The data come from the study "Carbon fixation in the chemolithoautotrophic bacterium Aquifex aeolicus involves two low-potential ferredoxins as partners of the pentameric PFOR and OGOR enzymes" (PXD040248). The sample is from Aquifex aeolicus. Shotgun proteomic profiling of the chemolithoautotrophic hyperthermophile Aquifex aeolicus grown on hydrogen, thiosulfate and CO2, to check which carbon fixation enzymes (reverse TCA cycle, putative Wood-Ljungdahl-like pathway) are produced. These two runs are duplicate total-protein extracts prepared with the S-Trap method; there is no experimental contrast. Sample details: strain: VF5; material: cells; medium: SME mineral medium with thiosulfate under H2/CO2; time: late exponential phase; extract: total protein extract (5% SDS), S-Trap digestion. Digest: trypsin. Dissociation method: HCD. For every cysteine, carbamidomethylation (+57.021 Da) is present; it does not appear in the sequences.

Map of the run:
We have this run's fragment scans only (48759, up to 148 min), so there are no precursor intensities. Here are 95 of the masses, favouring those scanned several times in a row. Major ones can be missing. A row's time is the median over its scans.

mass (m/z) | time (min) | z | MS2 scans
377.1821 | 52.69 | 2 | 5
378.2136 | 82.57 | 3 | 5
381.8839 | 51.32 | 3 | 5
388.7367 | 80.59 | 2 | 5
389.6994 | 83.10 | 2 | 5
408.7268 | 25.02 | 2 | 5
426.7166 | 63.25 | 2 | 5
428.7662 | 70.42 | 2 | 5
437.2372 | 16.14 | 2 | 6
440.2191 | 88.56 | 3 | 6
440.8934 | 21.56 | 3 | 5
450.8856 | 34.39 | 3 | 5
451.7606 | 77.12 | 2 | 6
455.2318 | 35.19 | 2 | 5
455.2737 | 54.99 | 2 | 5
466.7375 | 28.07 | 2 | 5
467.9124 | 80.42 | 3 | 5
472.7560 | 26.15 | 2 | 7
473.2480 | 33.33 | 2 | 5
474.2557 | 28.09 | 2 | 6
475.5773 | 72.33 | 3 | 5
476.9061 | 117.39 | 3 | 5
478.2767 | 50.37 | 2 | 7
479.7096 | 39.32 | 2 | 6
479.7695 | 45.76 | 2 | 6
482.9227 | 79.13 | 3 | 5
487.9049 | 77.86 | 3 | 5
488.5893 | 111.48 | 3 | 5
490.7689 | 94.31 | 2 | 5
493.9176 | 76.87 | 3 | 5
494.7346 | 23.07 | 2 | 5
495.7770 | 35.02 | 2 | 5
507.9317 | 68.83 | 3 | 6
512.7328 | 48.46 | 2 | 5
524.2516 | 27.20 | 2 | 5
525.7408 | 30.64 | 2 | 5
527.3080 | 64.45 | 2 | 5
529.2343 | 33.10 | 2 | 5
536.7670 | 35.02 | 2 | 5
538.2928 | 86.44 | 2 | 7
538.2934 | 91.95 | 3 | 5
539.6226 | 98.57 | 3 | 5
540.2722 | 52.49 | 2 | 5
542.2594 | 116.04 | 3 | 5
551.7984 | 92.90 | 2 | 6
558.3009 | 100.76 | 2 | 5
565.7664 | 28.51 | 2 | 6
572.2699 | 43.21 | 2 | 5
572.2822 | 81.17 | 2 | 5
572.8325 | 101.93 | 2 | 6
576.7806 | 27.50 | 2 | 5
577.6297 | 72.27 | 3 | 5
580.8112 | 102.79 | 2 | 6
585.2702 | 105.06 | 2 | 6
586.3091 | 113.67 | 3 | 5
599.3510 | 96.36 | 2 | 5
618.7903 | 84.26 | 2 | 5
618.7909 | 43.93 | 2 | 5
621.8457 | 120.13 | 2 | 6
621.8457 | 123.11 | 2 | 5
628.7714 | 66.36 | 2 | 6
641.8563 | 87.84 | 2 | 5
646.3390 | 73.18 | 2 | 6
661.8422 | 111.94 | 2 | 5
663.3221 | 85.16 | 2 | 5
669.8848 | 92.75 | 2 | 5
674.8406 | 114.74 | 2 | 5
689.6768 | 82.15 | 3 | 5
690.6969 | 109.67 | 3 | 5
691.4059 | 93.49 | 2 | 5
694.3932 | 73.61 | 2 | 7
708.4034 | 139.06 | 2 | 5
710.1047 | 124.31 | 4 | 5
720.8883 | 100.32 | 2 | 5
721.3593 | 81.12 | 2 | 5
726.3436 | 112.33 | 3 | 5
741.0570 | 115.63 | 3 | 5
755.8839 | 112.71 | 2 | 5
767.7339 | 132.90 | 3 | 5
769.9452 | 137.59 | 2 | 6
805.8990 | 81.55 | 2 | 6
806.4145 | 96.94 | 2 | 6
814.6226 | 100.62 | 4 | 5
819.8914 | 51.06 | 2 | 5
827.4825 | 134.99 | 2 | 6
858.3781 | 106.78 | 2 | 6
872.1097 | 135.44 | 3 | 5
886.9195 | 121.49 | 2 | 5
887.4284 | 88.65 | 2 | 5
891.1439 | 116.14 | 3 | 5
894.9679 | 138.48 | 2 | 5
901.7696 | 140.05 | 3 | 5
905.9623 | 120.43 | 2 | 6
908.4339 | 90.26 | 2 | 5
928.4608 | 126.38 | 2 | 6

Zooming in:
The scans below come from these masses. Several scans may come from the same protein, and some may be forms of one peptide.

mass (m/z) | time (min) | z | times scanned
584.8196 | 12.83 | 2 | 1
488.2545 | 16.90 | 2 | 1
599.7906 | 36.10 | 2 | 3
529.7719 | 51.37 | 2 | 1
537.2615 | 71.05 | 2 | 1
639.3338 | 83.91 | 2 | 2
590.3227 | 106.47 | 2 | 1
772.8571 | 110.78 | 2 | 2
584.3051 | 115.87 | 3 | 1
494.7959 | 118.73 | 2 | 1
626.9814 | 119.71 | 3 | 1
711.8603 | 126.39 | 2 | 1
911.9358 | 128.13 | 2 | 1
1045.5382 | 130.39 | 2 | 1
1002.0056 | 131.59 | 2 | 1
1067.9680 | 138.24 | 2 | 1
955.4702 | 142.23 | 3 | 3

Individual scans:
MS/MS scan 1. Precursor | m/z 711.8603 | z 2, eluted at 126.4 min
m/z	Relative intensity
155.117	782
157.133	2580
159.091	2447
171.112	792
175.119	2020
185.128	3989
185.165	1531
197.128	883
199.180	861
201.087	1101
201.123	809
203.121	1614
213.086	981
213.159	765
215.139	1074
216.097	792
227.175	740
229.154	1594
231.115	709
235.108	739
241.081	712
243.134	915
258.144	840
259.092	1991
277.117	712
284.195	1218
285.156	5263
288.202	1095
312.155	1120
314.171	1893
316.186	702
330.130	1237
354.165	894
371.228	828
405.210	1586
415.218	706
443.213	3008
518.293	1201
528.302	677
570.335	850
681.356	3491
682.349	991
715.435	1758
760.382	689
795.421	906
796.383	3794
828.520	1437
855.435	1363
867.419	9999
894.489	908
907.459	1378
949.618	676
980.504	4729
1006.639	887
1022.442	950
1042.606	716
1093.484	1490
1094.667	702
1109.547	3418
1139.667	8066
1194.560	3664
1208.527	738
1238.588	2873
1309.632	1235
Top hit: LAEEIADYLTER
Estimated confidence: 0.99
Alternatives: n/a
From: UvrABC system protein B (uvrB, O67708)
Annotation: 867.419 y7; 980.504 y8; 185.128 b2; 796.383 y6; 681.356 y5; 1109.547 y9; 443.213 b4; 1238.588 y10; 157.133 a2; 175.119 y1; 259.092 internal EE; 314.171 b3; 405.210 y3; 330.130 internal AEE; 1309.632 y11; 518.293 y4; 201.087 internal AE; 215.139 internal LT; 243.134 internal EI; 197.128 internal LT-H2O; 241.081 internal EE-H2O; 415.218 a4

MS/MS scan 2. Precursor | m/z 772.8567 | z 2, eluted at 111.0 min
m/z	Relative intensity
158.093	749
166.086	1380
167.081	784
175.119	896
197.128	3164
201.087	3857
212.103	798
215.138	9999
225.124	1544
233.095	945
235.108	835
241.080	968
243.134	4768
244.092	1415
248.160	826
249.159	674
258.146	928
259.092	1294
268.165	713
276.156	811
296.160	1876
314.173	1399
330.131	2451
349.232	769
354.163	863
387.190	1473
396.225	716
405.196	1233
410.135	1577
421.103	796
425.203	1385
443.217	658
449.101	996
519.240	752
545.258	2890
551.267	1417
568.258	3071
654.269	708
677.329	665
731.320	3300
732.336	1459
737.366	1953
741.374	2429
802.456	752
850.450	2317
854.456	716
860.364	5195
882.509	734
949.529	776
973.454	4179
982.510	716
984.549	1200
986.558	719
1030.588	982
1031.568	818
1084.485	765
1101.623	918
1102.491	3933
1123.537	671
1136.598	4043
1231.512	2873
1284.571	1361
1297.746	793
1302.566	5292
Top hit: ELAEEIEYYEEK
Estimated confidence: 0.99
Alternatives: n/a
From: Chromosome partition protein Smc (smc, O66878)
Annotation: 215.138 a2; 1302.566 y10; 860.364 y6; 243.134 b2; 973.454 y7; 1102.491 y8; 201.087 internal AE; 731.320 y5; 568.258 y4; 1231.512 y9; 330.131 internal AEE; 296.160 b3-H2O; 225.124 b2-H2O; 387.190 y3-H2O; 314.173 b3; 425.203 b4-H2O; 1284.571 y10-H2O; 259.092 internal EE; 405.196 y3; 241.080 internal EE-H2O; 258.146 y2-H2O; 276.156 y2; 1084.485 y8-H2O; 443.217 b4

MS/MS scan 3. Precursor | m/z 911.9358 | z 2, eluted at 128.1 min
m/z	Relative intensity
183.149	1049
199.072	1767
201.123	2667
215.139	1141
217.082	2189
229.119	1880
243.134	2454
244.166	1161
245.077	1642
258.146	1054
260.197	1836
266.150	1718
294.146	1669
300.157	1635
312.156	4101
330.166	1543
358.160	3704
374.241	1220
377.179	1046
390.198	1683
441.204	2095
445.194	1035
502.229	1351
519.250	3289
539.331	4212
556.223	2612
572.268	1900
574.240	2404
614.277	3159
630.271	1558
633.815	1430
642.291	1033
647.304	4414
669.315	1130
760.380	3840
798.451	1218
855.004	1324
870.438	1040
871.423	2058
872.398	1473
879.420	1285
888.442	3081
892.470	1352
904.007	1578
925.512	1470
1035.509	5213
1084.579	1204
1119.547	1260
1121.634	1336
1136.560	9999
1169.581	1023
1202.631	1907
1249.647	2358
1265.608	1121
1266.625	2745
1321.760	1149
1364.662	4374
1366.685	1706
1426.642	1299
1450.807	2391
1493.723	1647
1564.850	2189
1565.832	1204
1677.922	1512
Top hit: ESLEDITFQIQENEK
Estimated confidence: 0.99
Alternatives: n/a
From: Chromosome partition protein Smc (smc, O66878)
Annotation: 1136.560 y9; 1035.509 y8; 647.304 y5; 1364.662 y11; 312.156 b3-H2O; 760.380 y6; 358.160 internal LED; 519.250 y4; 888.442 y7; 201.123 internal SL; 556.223 b5-H2O; 243.134 internal LE; 574.240 b5; 1249.647 y10; 217.082 b2; 441.204 b4-H2O; 871.423 y7-NH3; 229.119 internal DI; 199.072 b2-H2O; 390.198 y3; 1493.723 y12; 245.077 internal ED; 630.271 y5-NH3; 330.166 b3; 1119.547 y9-NH3; 215.139 internal IT; 669.315 b6-H2O; 258.146 y2-H2O; 870.438 y7-H2O; 445.194 internal SLED

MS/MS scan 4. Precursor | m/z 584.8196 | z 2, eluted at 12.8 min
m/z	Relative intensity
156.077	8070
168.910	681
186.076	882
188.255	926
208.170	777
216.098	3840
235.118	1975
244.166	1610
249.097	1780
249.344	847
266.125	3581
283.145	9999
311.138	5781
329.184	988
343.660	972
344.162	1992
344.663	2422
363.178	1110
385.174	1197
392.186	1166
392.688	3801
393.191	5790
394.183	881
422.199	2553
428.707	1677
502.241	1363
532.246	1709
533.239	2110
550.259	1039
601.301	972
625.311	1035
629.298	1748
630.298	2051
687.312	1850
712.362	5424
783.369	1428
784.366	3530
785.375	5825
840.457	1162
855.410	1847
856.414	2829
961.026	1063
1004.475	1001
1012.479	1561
Top hit: TNLKPAGDQPK
Estimated confidence: 0.90
Alternatives: n/a
From: UvrABC system protein B (uvrB, O67708)
Annotation: 712.362 y7; 216.098 b2; 244.166 y2; 840.457 y8; 329.184 b3

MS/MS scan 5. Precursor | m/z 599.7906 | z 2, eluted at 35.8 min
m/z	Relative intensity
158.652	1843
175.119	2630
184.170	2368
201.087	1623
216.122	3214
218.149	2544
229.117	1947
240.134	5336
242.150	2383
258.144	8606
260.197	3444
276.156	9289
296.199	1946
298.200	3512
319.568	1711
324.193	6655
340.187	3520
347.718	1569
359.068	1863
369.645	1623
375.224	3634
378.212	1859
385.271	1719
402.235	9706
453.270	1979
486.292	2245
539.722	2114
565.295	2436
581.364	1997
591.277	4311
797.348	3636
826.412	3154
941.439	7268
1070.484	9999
Top hit: KEDFNYPSAK
Estimated confidence: 0.99
Alternatives: n/a
From: Uncharacterized protein aq_711 (aq_711, O66927)
Annotation: 1070.484 y9; 402.235 y4; 258.144 b2; 941.439 y8; 240.134 b2-H2O; 591.277 p-NH3²⁺; 797.348 b6; 826.412 y7; 218.149 y2; 565.295 y5

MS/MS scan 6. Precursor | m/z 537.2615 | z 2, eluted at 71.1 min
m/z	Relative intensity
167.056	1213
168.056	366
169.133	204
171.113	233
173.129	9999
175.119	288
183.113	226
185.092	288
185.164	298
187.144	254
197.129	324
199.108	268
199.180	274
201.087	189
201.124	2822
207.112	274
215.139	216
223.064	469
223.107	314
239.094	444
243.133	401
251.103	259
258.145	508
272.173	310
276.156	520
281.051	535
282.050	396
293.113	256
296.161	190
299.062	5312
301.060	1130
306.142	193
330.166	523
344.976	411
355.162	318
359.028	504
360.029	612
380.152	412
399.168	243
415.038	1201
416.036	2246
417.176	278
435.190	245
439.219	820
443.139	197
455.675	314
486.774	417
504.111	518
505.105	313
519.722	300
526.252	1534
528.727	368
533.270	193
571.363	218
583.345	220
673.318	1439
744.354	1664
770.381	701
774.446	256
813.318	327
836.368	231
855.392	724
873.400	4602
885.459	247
Top hit: SLEAFSYEK
Estimated confidence: 0.99
Alternatives: n/a
From: Uncharacterized protein aq_711 (aq_711, O66927)
Annotation: 173.129 a2; 873.400 y7; 201.124 b2; 744.354 y6; 526.252 y4; 673.318 y5; 439.219 y3; 855.392 y7-H2O; 330.166 b3; 276.156 y2; 258.145 y2-H2O; 243.133 internal LE; 223.107 internal SY-CO; 251.103 internal SY; 293.113 internal YE; 435.190 internal EAFS; 183.113 b2-H2O; 215.139 internal LE-CO; 306.142 internal AFS; 201.087 internal EA

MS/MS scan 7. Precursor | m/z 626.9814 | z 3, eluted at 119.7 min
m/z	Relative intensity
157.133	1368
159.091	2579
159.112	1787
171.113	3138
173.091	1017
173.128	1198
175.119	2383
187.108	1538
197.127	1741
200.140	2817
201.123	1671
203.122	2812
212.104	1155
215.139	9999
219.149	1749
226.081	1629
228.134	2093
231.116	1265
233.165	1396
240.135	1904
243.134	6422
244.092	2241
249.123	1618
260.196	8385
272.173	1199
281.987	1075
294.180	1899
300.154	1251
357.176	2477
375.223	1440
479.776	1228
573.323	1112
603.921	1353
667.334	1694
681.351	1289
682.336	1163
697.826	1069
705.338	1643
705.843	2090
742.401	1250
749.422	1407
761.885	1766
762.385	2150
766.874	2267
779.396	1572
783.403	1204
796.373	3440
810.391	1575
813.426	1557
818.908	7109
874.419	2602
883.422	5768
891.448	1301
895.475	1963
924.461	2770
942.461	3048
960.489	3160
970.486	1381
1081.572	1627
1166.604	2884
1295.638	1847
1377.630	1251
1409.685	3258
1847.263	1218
Top hit: IENLNEELKEYEDLK
Estimated confidence: 0.99
Alternatives: n/a
From: Chromosome partition protein Smc (smc, O66878)
Annotation: 215.139 a2; 260.196 y2; 818.908 y13²⁺; 243.134 b2; 883.422 y14²⁺; 796.373 y6; 1409.685 y11; 1166.604 y9; 200.140 internal NL-CO; 924.461 y7; 874.419 y14-H2O²⁺; 357.176 b3; 244.092 internal EN; 762.385 y12²⁺ isotope; 228.134 internal NL; 705.843 y11²⁺ isotope; 1295.638 y10; 761.885 y12²⁺; 667.334 y5; 705.338 y11²⁺; 226.081 internal EN-H2O; 375.223 y3

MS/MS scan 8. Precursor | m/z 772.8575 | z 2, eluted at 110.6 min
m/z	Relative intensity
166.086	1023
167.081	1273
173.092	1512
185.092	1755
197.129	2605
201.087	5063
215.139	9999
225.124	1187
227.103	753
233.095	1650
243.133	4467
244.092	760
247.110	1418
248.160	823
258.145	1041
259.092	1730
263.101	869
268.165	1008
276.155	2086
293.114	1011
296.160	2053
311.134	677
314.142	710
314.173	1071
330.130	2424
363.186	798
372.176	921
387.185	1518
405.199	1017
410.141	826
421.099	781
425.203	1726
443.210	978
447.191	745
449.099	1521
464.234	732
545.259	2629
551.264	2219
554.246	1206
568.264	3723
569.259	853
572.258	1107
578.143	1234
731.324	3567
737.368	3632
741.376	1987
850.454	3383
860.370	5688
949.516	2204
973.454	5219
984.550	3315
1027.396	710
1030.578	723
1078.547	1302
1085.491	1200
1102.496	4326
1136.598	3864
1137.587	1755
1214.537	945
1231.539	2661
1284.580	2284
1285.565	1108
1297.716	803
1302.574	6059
The same precursor as scan 2 and at about the same time. The peaks in common include scan 2's y3, y4, y5, y6, y7, y8, y9 and y10.
Top hit: ELAEEIEYYEEK
Estimated confidence: 0.99
Alternatives: n/a
From: Chromosome partition protein Smc (smc, O66878)
Annotation: 215.139 a2; 1302.574 y10; 860.370 y6; 973.454 y7; 201.087 internal AE; 243.133 b2; 1102.496 y8; 568.264 y4; 731.324 y5; 1231.539 y9; 330.130 internal AEE; 276.155 y2; 296.160 b3-H2O; 259.092 internal EE; 425.203 b4-H2O; 387.185 y3-H2O; 173.092 internal AE-CO; 554.246 b5-H2O; 225.124 b2-H2O; 572.258 b5; 314.173 b3; 258.145 y2-H2O; 405.199 y3; 293.114 internal EY; 443.210 b4; 372.176 internal EEI; 569.259 internal IEYY

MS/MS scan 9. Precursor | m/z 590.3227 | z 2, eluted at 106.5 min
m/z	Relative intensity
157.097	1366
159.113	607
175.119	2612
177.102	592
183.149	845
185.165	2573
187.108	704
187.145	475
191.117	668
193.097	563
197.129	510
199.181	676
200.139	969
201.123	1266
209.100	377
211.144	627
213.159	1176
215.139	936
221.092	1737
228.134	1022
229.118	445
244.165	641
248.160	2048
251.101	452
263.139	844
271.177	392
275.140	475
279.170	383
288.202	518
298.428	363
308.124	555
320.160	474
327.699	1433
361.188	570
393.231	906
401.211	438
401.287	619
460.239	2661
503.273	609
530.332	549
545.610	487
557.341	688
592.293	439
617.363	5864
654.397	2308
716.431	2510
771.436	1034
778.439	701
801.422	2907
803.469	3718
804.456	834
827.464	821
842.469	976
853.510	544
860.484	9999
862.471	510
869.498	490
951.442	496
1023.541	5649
Top hit: GVYGSVSELIR
Estimated confidence: 0.99
Alternatives: n/a
From: Chromosome partition protein Smc (smc, O66878)
Annotation: 860.484 y8; 617.363 y5; 1023.541 y9; 803.469 y7; 175.119 y1; 716.431 y6; 221.092 internal YG; 157.097 b2; 842.469 y8-H2O; 393.231 y7-H2O²⁺; 263.139 internal VY; 187.108 internal SV; 401.287 y3; 503.273 y9-H2O²⁺; 159.113 internal SV-CO; 193.097 internal YG-CO; 308.124 internal YGS; 530.332 y4; 288.202 y2; 320.160 b3; 271.177 y2-NH3

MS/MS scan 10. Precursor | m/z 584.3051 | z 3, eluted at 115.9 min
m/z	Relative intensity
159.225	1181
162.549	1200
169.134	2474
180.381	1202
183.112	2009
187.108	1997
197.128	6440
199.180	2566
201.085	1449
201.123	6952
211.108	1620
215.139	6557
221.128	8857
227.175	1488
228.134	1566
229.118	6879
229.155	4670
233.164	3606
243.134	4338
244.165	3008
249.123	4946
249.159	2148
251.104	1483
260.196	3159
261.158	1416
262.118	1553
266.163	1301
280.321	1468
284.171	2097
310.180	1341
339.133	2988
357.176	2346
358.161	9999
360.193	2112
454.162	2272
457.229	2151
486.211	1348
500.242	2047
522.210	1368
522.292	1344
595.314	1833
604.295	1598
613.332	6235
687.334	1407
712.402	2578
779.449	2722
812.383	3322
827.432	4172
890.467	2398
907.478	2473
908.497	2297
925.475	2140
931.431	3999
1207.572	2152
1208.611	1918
Top hit: not identified

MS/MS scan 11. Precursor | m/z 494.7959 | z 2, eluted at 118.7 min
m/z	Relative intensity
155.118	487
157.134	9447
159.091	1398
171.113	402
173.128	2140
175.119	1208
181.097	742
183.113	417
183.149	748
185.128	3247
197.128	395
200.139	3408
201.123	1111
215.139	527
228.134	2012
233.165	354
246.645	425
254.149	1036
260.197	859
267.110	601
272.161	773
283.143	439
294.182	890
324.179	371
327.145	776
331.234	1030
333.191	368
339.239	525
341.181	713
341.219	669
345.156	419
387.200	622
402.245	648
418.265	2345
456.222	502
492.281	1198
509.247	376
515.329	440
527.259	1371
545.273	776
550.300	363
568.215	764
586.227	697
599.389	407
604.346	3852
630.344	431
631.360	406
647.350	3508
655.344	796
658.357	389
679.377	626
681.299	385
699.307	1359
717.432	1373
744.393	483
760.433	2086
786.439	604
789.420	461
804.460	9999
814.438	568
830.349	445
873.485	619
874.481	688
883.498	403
Top hit: ALSLWSAIK
Estimated confidence: 0.99
Alternatives: n/a
From: Uncharacterized protein aq_711 (aq_711, O66927)
Annotation: 804.460 y7; 157.134 a2; 604.346 y5; 185.128 b2; 418.265 y4; 159.091 immonium W; 717.432 y6; 201.123 y4-NH3²⁺; 254.149 b3-H2O; 331.234 y3; 260.197 y2; 327.145 internal WSA-H2O; 272.161 b3; 387.200 internal SLW; 345.156 internal WSA; 658.357 b6
Probably mixed in: EHGFDLMYPTFK/3 at m/z 495.57, with 267.110 b2; 294.182 y2; 492.281 y4; 586.227 b5; 655.344 y5; 699.307 b6; 830.349 b7

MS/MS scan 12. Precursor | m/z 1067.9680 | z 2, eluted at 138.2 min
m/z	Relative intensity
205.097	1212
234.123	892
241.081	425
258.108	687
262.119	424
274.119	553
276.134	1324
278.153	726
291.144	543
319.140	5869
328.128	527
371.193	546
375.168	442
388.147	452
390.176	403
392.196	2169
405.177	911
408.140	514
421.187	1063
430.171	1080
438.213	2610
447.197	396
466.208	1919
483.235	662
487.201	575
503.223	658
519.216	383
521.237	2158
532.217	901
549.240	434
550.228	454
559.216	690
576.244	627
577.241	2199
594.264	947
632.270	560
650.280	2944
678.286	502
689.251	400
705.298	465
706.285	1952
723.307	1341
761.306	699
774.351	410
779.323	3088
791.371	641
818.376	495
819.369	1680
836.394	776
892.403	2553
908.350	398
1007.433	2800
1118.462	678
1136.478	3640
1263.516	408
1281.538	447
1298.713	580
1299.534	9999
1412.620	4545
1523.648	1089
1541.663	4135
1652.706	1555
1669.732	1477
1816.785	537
Top hit: FGNFQEIYEDIEEENMK
Estimated confidence: 0.99
Alternatives: n/a
From: Uncharacterized protein aq_711 (aq_711, O66927)
Annotation: 1299.534 y10; 319.140 b3; 1412.620 y11; 1541.663 y12; 1136.478 y9; 779.323 y6; 650.280 y5; 1007.433 y8; 438.213 a4; 892.403 y7; 577.241 b5-NH3; 392.196 y3; 521.237 y4; 706.285 b6-NH3; 466.208 b4; 819.369 b7-NH3; 1652.706 y13-NH3; 1669.732 y13; 723.307 b6; 276.134 internal FQ; 205.097 b2; 1523.648 y12-H2O; 594.264 b5; 405.177 internal FQE; 234.123 internal NF-CO; 836.394 b7; 278.153 y2; 761.306 y6-H2O; 258.108 internal QE; 1118.462 y9-H2O; 503.223 y4-H2O; 487.201 internal EDIE; 632.270 y5-H2O; 371.193 internal QEI; 291.144 a3; 1816.785 y14; 408.140 internal YED; 818.376 b7-H2O; 705.298 b6-H2O; 1281.538 y10-H2O; 375.168 y3-NH3; 262.119 internal NF; 390.176 internal NFQ; 447.197 internal GNFQ; 519.216 internal NFQE

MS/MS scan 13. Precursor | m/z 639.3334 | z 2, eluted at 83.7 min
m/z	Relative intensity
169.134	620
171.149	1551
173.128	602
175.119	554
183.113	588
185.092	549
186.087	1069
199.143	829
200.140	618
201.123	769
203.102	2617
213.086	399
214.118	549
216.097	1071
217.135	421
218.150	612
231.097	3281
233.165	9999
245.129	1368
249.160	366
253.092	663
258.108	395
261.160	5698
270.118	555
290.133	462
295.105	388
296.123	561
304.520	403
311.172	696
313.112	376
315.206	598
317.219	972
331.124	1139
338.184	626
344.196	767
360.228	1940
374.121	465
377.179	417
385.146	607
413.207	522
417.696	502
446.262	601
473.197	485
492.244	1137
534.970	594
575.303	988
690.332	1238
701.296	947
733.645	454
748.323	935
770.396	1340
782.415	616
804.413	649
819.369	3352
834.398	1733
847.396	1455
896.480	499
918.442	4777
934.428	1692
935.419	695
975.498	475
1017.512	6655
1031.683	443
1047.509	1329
Top hit: FIVVEDEEVAK
Estimated confidence: 0.99
Alternatives: n/a
From: Chromosome partition protein Smc (smc, O66878)
Annotation: 233.165 a2; 1017.512 y9; 261.160 b2; 918.442 y8; 819.369 y7; 360.228 b3; 171.149 internal VV-CO; 690.332 y6; 575.303 y5; 317.219 y3; 199.143 internal VV; 201.123 y2-NH3; 200.140 y2-H2O; 218.150 y2; 446.262 y4; 374.121 internal EDE

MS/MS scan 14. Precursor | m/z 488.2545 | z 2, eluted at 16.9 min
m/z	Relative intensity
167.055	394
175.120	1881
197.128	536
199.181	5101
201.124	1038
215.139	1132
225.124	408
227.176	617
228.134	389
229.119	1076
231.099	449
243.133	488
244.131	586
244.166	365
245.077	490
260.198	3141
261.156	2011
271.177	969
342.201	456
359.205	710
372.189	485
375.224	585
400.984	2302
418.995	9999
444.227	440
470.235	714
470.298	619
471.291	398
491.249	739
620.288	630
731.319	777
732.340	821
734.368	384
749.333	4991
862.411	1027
Top hit: LIEETENK
Estimated confidence: 0.99
Alternatives: n/a
From: Chromosome partition protein Smc (smc, O66878)
Annotation: 199.181 a2; 749.333 y6; 261.156 y2; 862.411 y7; 731.319 y6-H2O; 491.249 y4; 620.288 y5; 227.176 b2; 244.131 y2-NH3; 372.189 y3-H2O

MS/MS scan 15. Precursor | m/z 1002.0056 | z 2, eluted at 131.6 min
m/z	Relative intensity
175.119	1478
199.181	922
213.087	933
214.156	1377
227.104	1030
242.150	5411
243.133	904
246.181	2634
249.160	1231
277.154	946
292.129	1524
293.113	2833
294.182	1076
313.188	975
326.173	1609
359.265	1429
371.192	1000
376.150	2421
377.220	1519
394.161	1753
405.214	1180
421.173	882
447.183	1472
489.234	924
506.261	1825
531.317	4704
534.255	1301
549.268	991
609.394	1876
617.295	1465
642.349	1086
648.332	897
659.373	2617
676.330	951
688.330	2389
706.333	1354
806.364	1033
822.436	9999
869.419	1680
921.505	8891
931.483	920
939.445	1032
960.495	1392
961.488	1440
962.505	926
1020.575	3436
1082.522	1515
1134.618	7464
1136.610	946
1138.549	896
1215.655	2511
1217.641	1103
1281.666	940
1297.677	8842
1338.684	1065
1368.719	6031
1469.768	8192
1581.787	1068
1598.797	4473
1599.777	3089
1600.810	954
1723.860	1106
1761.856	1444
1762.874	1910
Top hit: AGIYETAYNVVYQGDIVK
Estimated confidence: 0.99
Alternatives: n/a
From: Chromosome partition protein Smc (smc, O66878)
Annotation: 822.436 y7; 921.505 y8; 1297.677 y11; 1469.768 y13; 1134.618 y10; 1368.719 y12; 242.150 b3; 531.317 y5; 1598.797 y14; 1020.575 y9; 293.113 internal YE; 246.181 y2; 659.373 y6; 376.150 internal YET-H2O; 688.330 b7-H2O; 506.261 a5; 394.161 internal YET; 292.129 internal YQ; 377.220 a4; 1082.522 b10; 617.295 b6-H2O; 1761.856 y15; 359.265 y3; 214.156 a3; 706.333 b7; 534.255 b5; 249.160 internal IY-CO; 405.214 b4; 642.349 y6-NH3; 1581.787 y14-NH3; 313.188 internal NVV; 277.154 internal IY

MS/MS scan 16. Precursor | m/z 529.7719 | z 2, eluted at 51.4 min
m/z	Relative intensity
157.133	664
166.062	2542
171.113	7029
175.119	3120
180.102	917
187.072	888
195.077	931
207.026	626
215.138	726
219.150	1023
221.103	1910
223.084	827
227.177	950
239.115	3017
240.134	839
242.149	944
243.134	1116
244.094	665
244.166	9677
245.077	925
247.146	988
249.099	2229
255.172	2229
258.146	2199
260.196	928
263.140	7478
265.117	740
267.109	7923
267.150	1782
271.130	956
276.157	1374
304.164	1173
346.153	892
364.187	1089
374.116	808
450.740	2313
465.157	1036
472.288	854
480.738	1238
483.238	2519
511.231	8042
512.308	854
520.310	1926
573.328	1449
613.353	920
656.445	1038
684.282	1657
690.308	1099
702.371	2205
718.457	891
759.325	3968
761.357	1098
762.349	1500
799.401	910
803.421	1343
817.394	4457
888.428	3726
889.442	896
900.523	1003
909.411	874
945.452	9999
Top hit: LGADEESIPK
Estimated confidence: 0.99
Alternatives: n/a
From: Chromosome partition protein Smc (smc, O66878)
Annotation: 945.452 y9; 244.166 y2; 171.113 b2; 817.394 y7; 888.428 y8; 702.371 y6; 684.282 b7-H2O; 573.328 y5; 242.149 b3; 374.116 internal DEE; 244.094 internal GAD

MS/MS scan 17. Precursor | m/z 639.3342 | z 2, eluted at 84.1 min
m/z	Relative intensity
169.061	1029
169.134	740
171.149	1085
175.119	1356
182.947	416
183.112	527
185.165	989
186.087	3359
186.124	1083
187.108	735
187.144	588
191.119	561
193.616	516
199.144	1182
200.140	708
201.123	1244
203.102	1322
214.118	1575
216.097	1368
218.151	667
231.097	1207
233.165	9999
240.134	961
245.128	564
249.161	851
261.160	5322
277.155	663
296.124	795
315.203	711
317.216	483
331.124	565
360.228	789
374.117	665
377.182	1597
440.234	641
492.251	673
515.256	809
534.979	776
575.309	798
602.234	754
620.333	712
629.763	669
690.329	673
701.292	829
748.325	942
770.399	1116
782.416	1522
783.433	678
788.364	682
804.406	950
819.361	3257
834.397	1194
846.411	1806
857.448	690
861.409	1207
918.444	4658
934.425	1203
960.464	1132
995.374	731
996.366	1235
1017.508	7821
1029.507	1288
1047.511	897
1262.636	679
The same precursor as scan 13 and at about the same time. The peaks in common include that scan's b3, y2, y3, y5, y6, y7, y8 and y9.
Top hit: FIVVEDEEVAK
Estimated confidence: 0.99
Alternatives: n/a
From: Chromosome partition protein Smc (smc, O66878)
Annotation: 233.165 a2; 1017.508 y9; 261.160 b2; 918.444 y8; 819.361 y7; 201.123 y2-NH3; 199.144 internal VV; 171.149 internal VV-CO; 575.309 y5; 360.228 b3; 200.140 y2-H2O; 690.329 y6; 218.151 y2; 374.117 internal EDE; 317.216 y3

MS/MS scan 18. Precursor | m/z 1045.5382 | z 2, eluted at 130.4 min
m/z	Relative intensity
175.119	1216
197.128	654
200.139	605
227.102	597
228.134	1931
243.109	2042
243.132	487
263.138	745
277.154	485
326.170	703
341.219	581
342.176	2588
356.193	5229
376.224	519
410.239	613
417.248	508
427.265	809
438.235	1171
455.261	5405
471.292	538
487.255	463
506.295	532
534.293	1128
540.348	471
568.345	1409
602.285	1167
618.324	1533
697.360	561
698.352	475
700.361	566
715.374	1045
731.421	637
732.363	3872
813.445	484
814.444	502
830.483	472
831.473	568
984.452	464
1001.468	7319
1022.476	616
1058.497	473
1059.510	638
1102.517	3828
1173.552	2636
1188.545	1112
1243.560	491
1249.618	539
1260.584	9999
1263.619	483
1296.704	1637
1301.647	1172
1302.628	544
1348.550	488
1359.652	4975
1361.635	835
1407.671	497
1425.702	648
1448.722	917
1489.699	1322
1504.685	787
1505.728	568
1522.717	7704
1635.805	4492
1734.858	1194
Top hit: INQVIYVSATPGDWELER
Estimated confidence: 0.90
Alternatives: n/a
From: UvrABC system protein B (uvrB, O67708)
Annotation: 1260.584 y11; 1522.717 y13; 1001.468 y8; 455.261 b4; 356.193 b3; 1359.652 y12; 1635.805 y14; 732.363 y5; 1102.517 y9; 1173.552 y10; 342.176 internal NQV; 243.109 internal NQ; 228.134 b2; 568.345 b5; 175.119 y1; 1734.858 y15; 438.235 b4-NH3; 427.265 a4; 263.138 internal YV; 200.139 a2; 341.219 internal QVI; 376.224 internal VIY; 417.248 y3; 814.444 b7-NH3 isotope; 1243.560 y11-NH3; 243.132 internal EL; 277.154 internal IY; 813.445 b7-NH3; 830.483 b7; 540.348 a5

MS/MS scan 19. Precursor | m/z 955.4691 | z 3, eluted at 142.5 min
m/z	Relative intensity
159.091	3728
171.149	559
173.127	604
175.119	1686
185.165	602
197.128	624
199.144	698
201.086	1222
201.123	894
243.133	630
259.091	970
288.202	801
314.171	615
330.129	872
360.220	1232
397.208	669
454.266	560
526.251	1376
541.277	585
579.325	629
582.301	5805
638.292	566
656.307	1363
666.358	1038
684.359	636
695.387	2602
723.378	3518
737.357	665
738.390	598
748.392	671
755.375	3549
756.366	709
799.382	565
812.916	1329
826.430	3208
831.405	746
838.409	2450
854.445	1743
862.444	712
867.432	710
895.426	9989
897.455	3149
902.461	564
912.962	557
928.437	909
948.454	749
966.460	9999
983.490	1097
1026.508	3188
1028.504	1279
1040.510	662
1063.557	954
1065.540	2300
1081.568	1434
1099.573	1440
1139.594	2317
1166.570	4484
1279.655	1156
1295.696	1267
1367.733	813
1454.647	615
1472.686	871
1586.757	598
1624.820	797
Top hit: no reliable match

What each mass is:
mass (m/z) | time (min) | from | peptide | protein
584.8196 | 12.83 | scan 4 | TNLKPAGDQPK | uvrB
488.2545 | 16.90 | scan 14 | LIEETENK | smc
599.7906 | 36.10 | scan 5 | KEDFNYPSAK | aq_711
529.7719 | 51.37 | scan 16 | LGADEESIPK | smc
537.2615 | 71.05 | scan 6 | SLEAFSYEK | aq_711
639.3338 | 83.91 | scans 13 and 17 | FIVVEDEEVAK | smc
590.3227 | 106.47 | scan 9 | GVYGSVSELIR | smc
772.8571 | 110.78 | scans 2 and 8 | ELAEEIEYYEEK | smc
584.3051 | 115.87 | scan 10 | unknown | -
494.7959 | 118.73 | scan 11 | ALSLWSAIK | aq_711
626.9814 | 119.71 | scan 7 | IENLNEELKEYEDLK | smc
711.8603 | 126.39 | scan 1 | LAEEIADYLTER | uvrB
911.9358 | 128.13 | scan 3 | ESLEDITFQIQENEK | smc
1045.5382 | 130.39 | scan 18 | INQVIYVSATPGDWELER | uvrB
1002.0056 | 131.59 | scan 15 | AGIYETAYNVVYQGDIVK | smc
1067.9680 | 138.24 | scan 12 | FGNFQEIYEDIEEENMK | aq_711
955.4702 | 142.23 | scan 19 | unknown | -

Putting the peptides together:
- Scans 1, 4 and 18: 3 peptides of UvrABC system protein B (uvrB, O67708). These scans cover residues 12-22, 389-406 and 460-471 of its 663 residues.
- Scans 2, 3, 7, 8, 9, 13, 14, 15, 16 and 17: 8 peptides of Chromosome partition protein Smc (smc, O66878). These scans cover residues 133-150, 255-269, 510-520, 540-550, 749-760, 913-937 and 990-997 of its 1156 residues.
- Scans 5, 6, 11 and 12: 4 peptides of Uncharacterized protein aq_711 (aq_711, O66927). These scans cover residues 69-85, 114-132 and 139-147 of its 171 residues.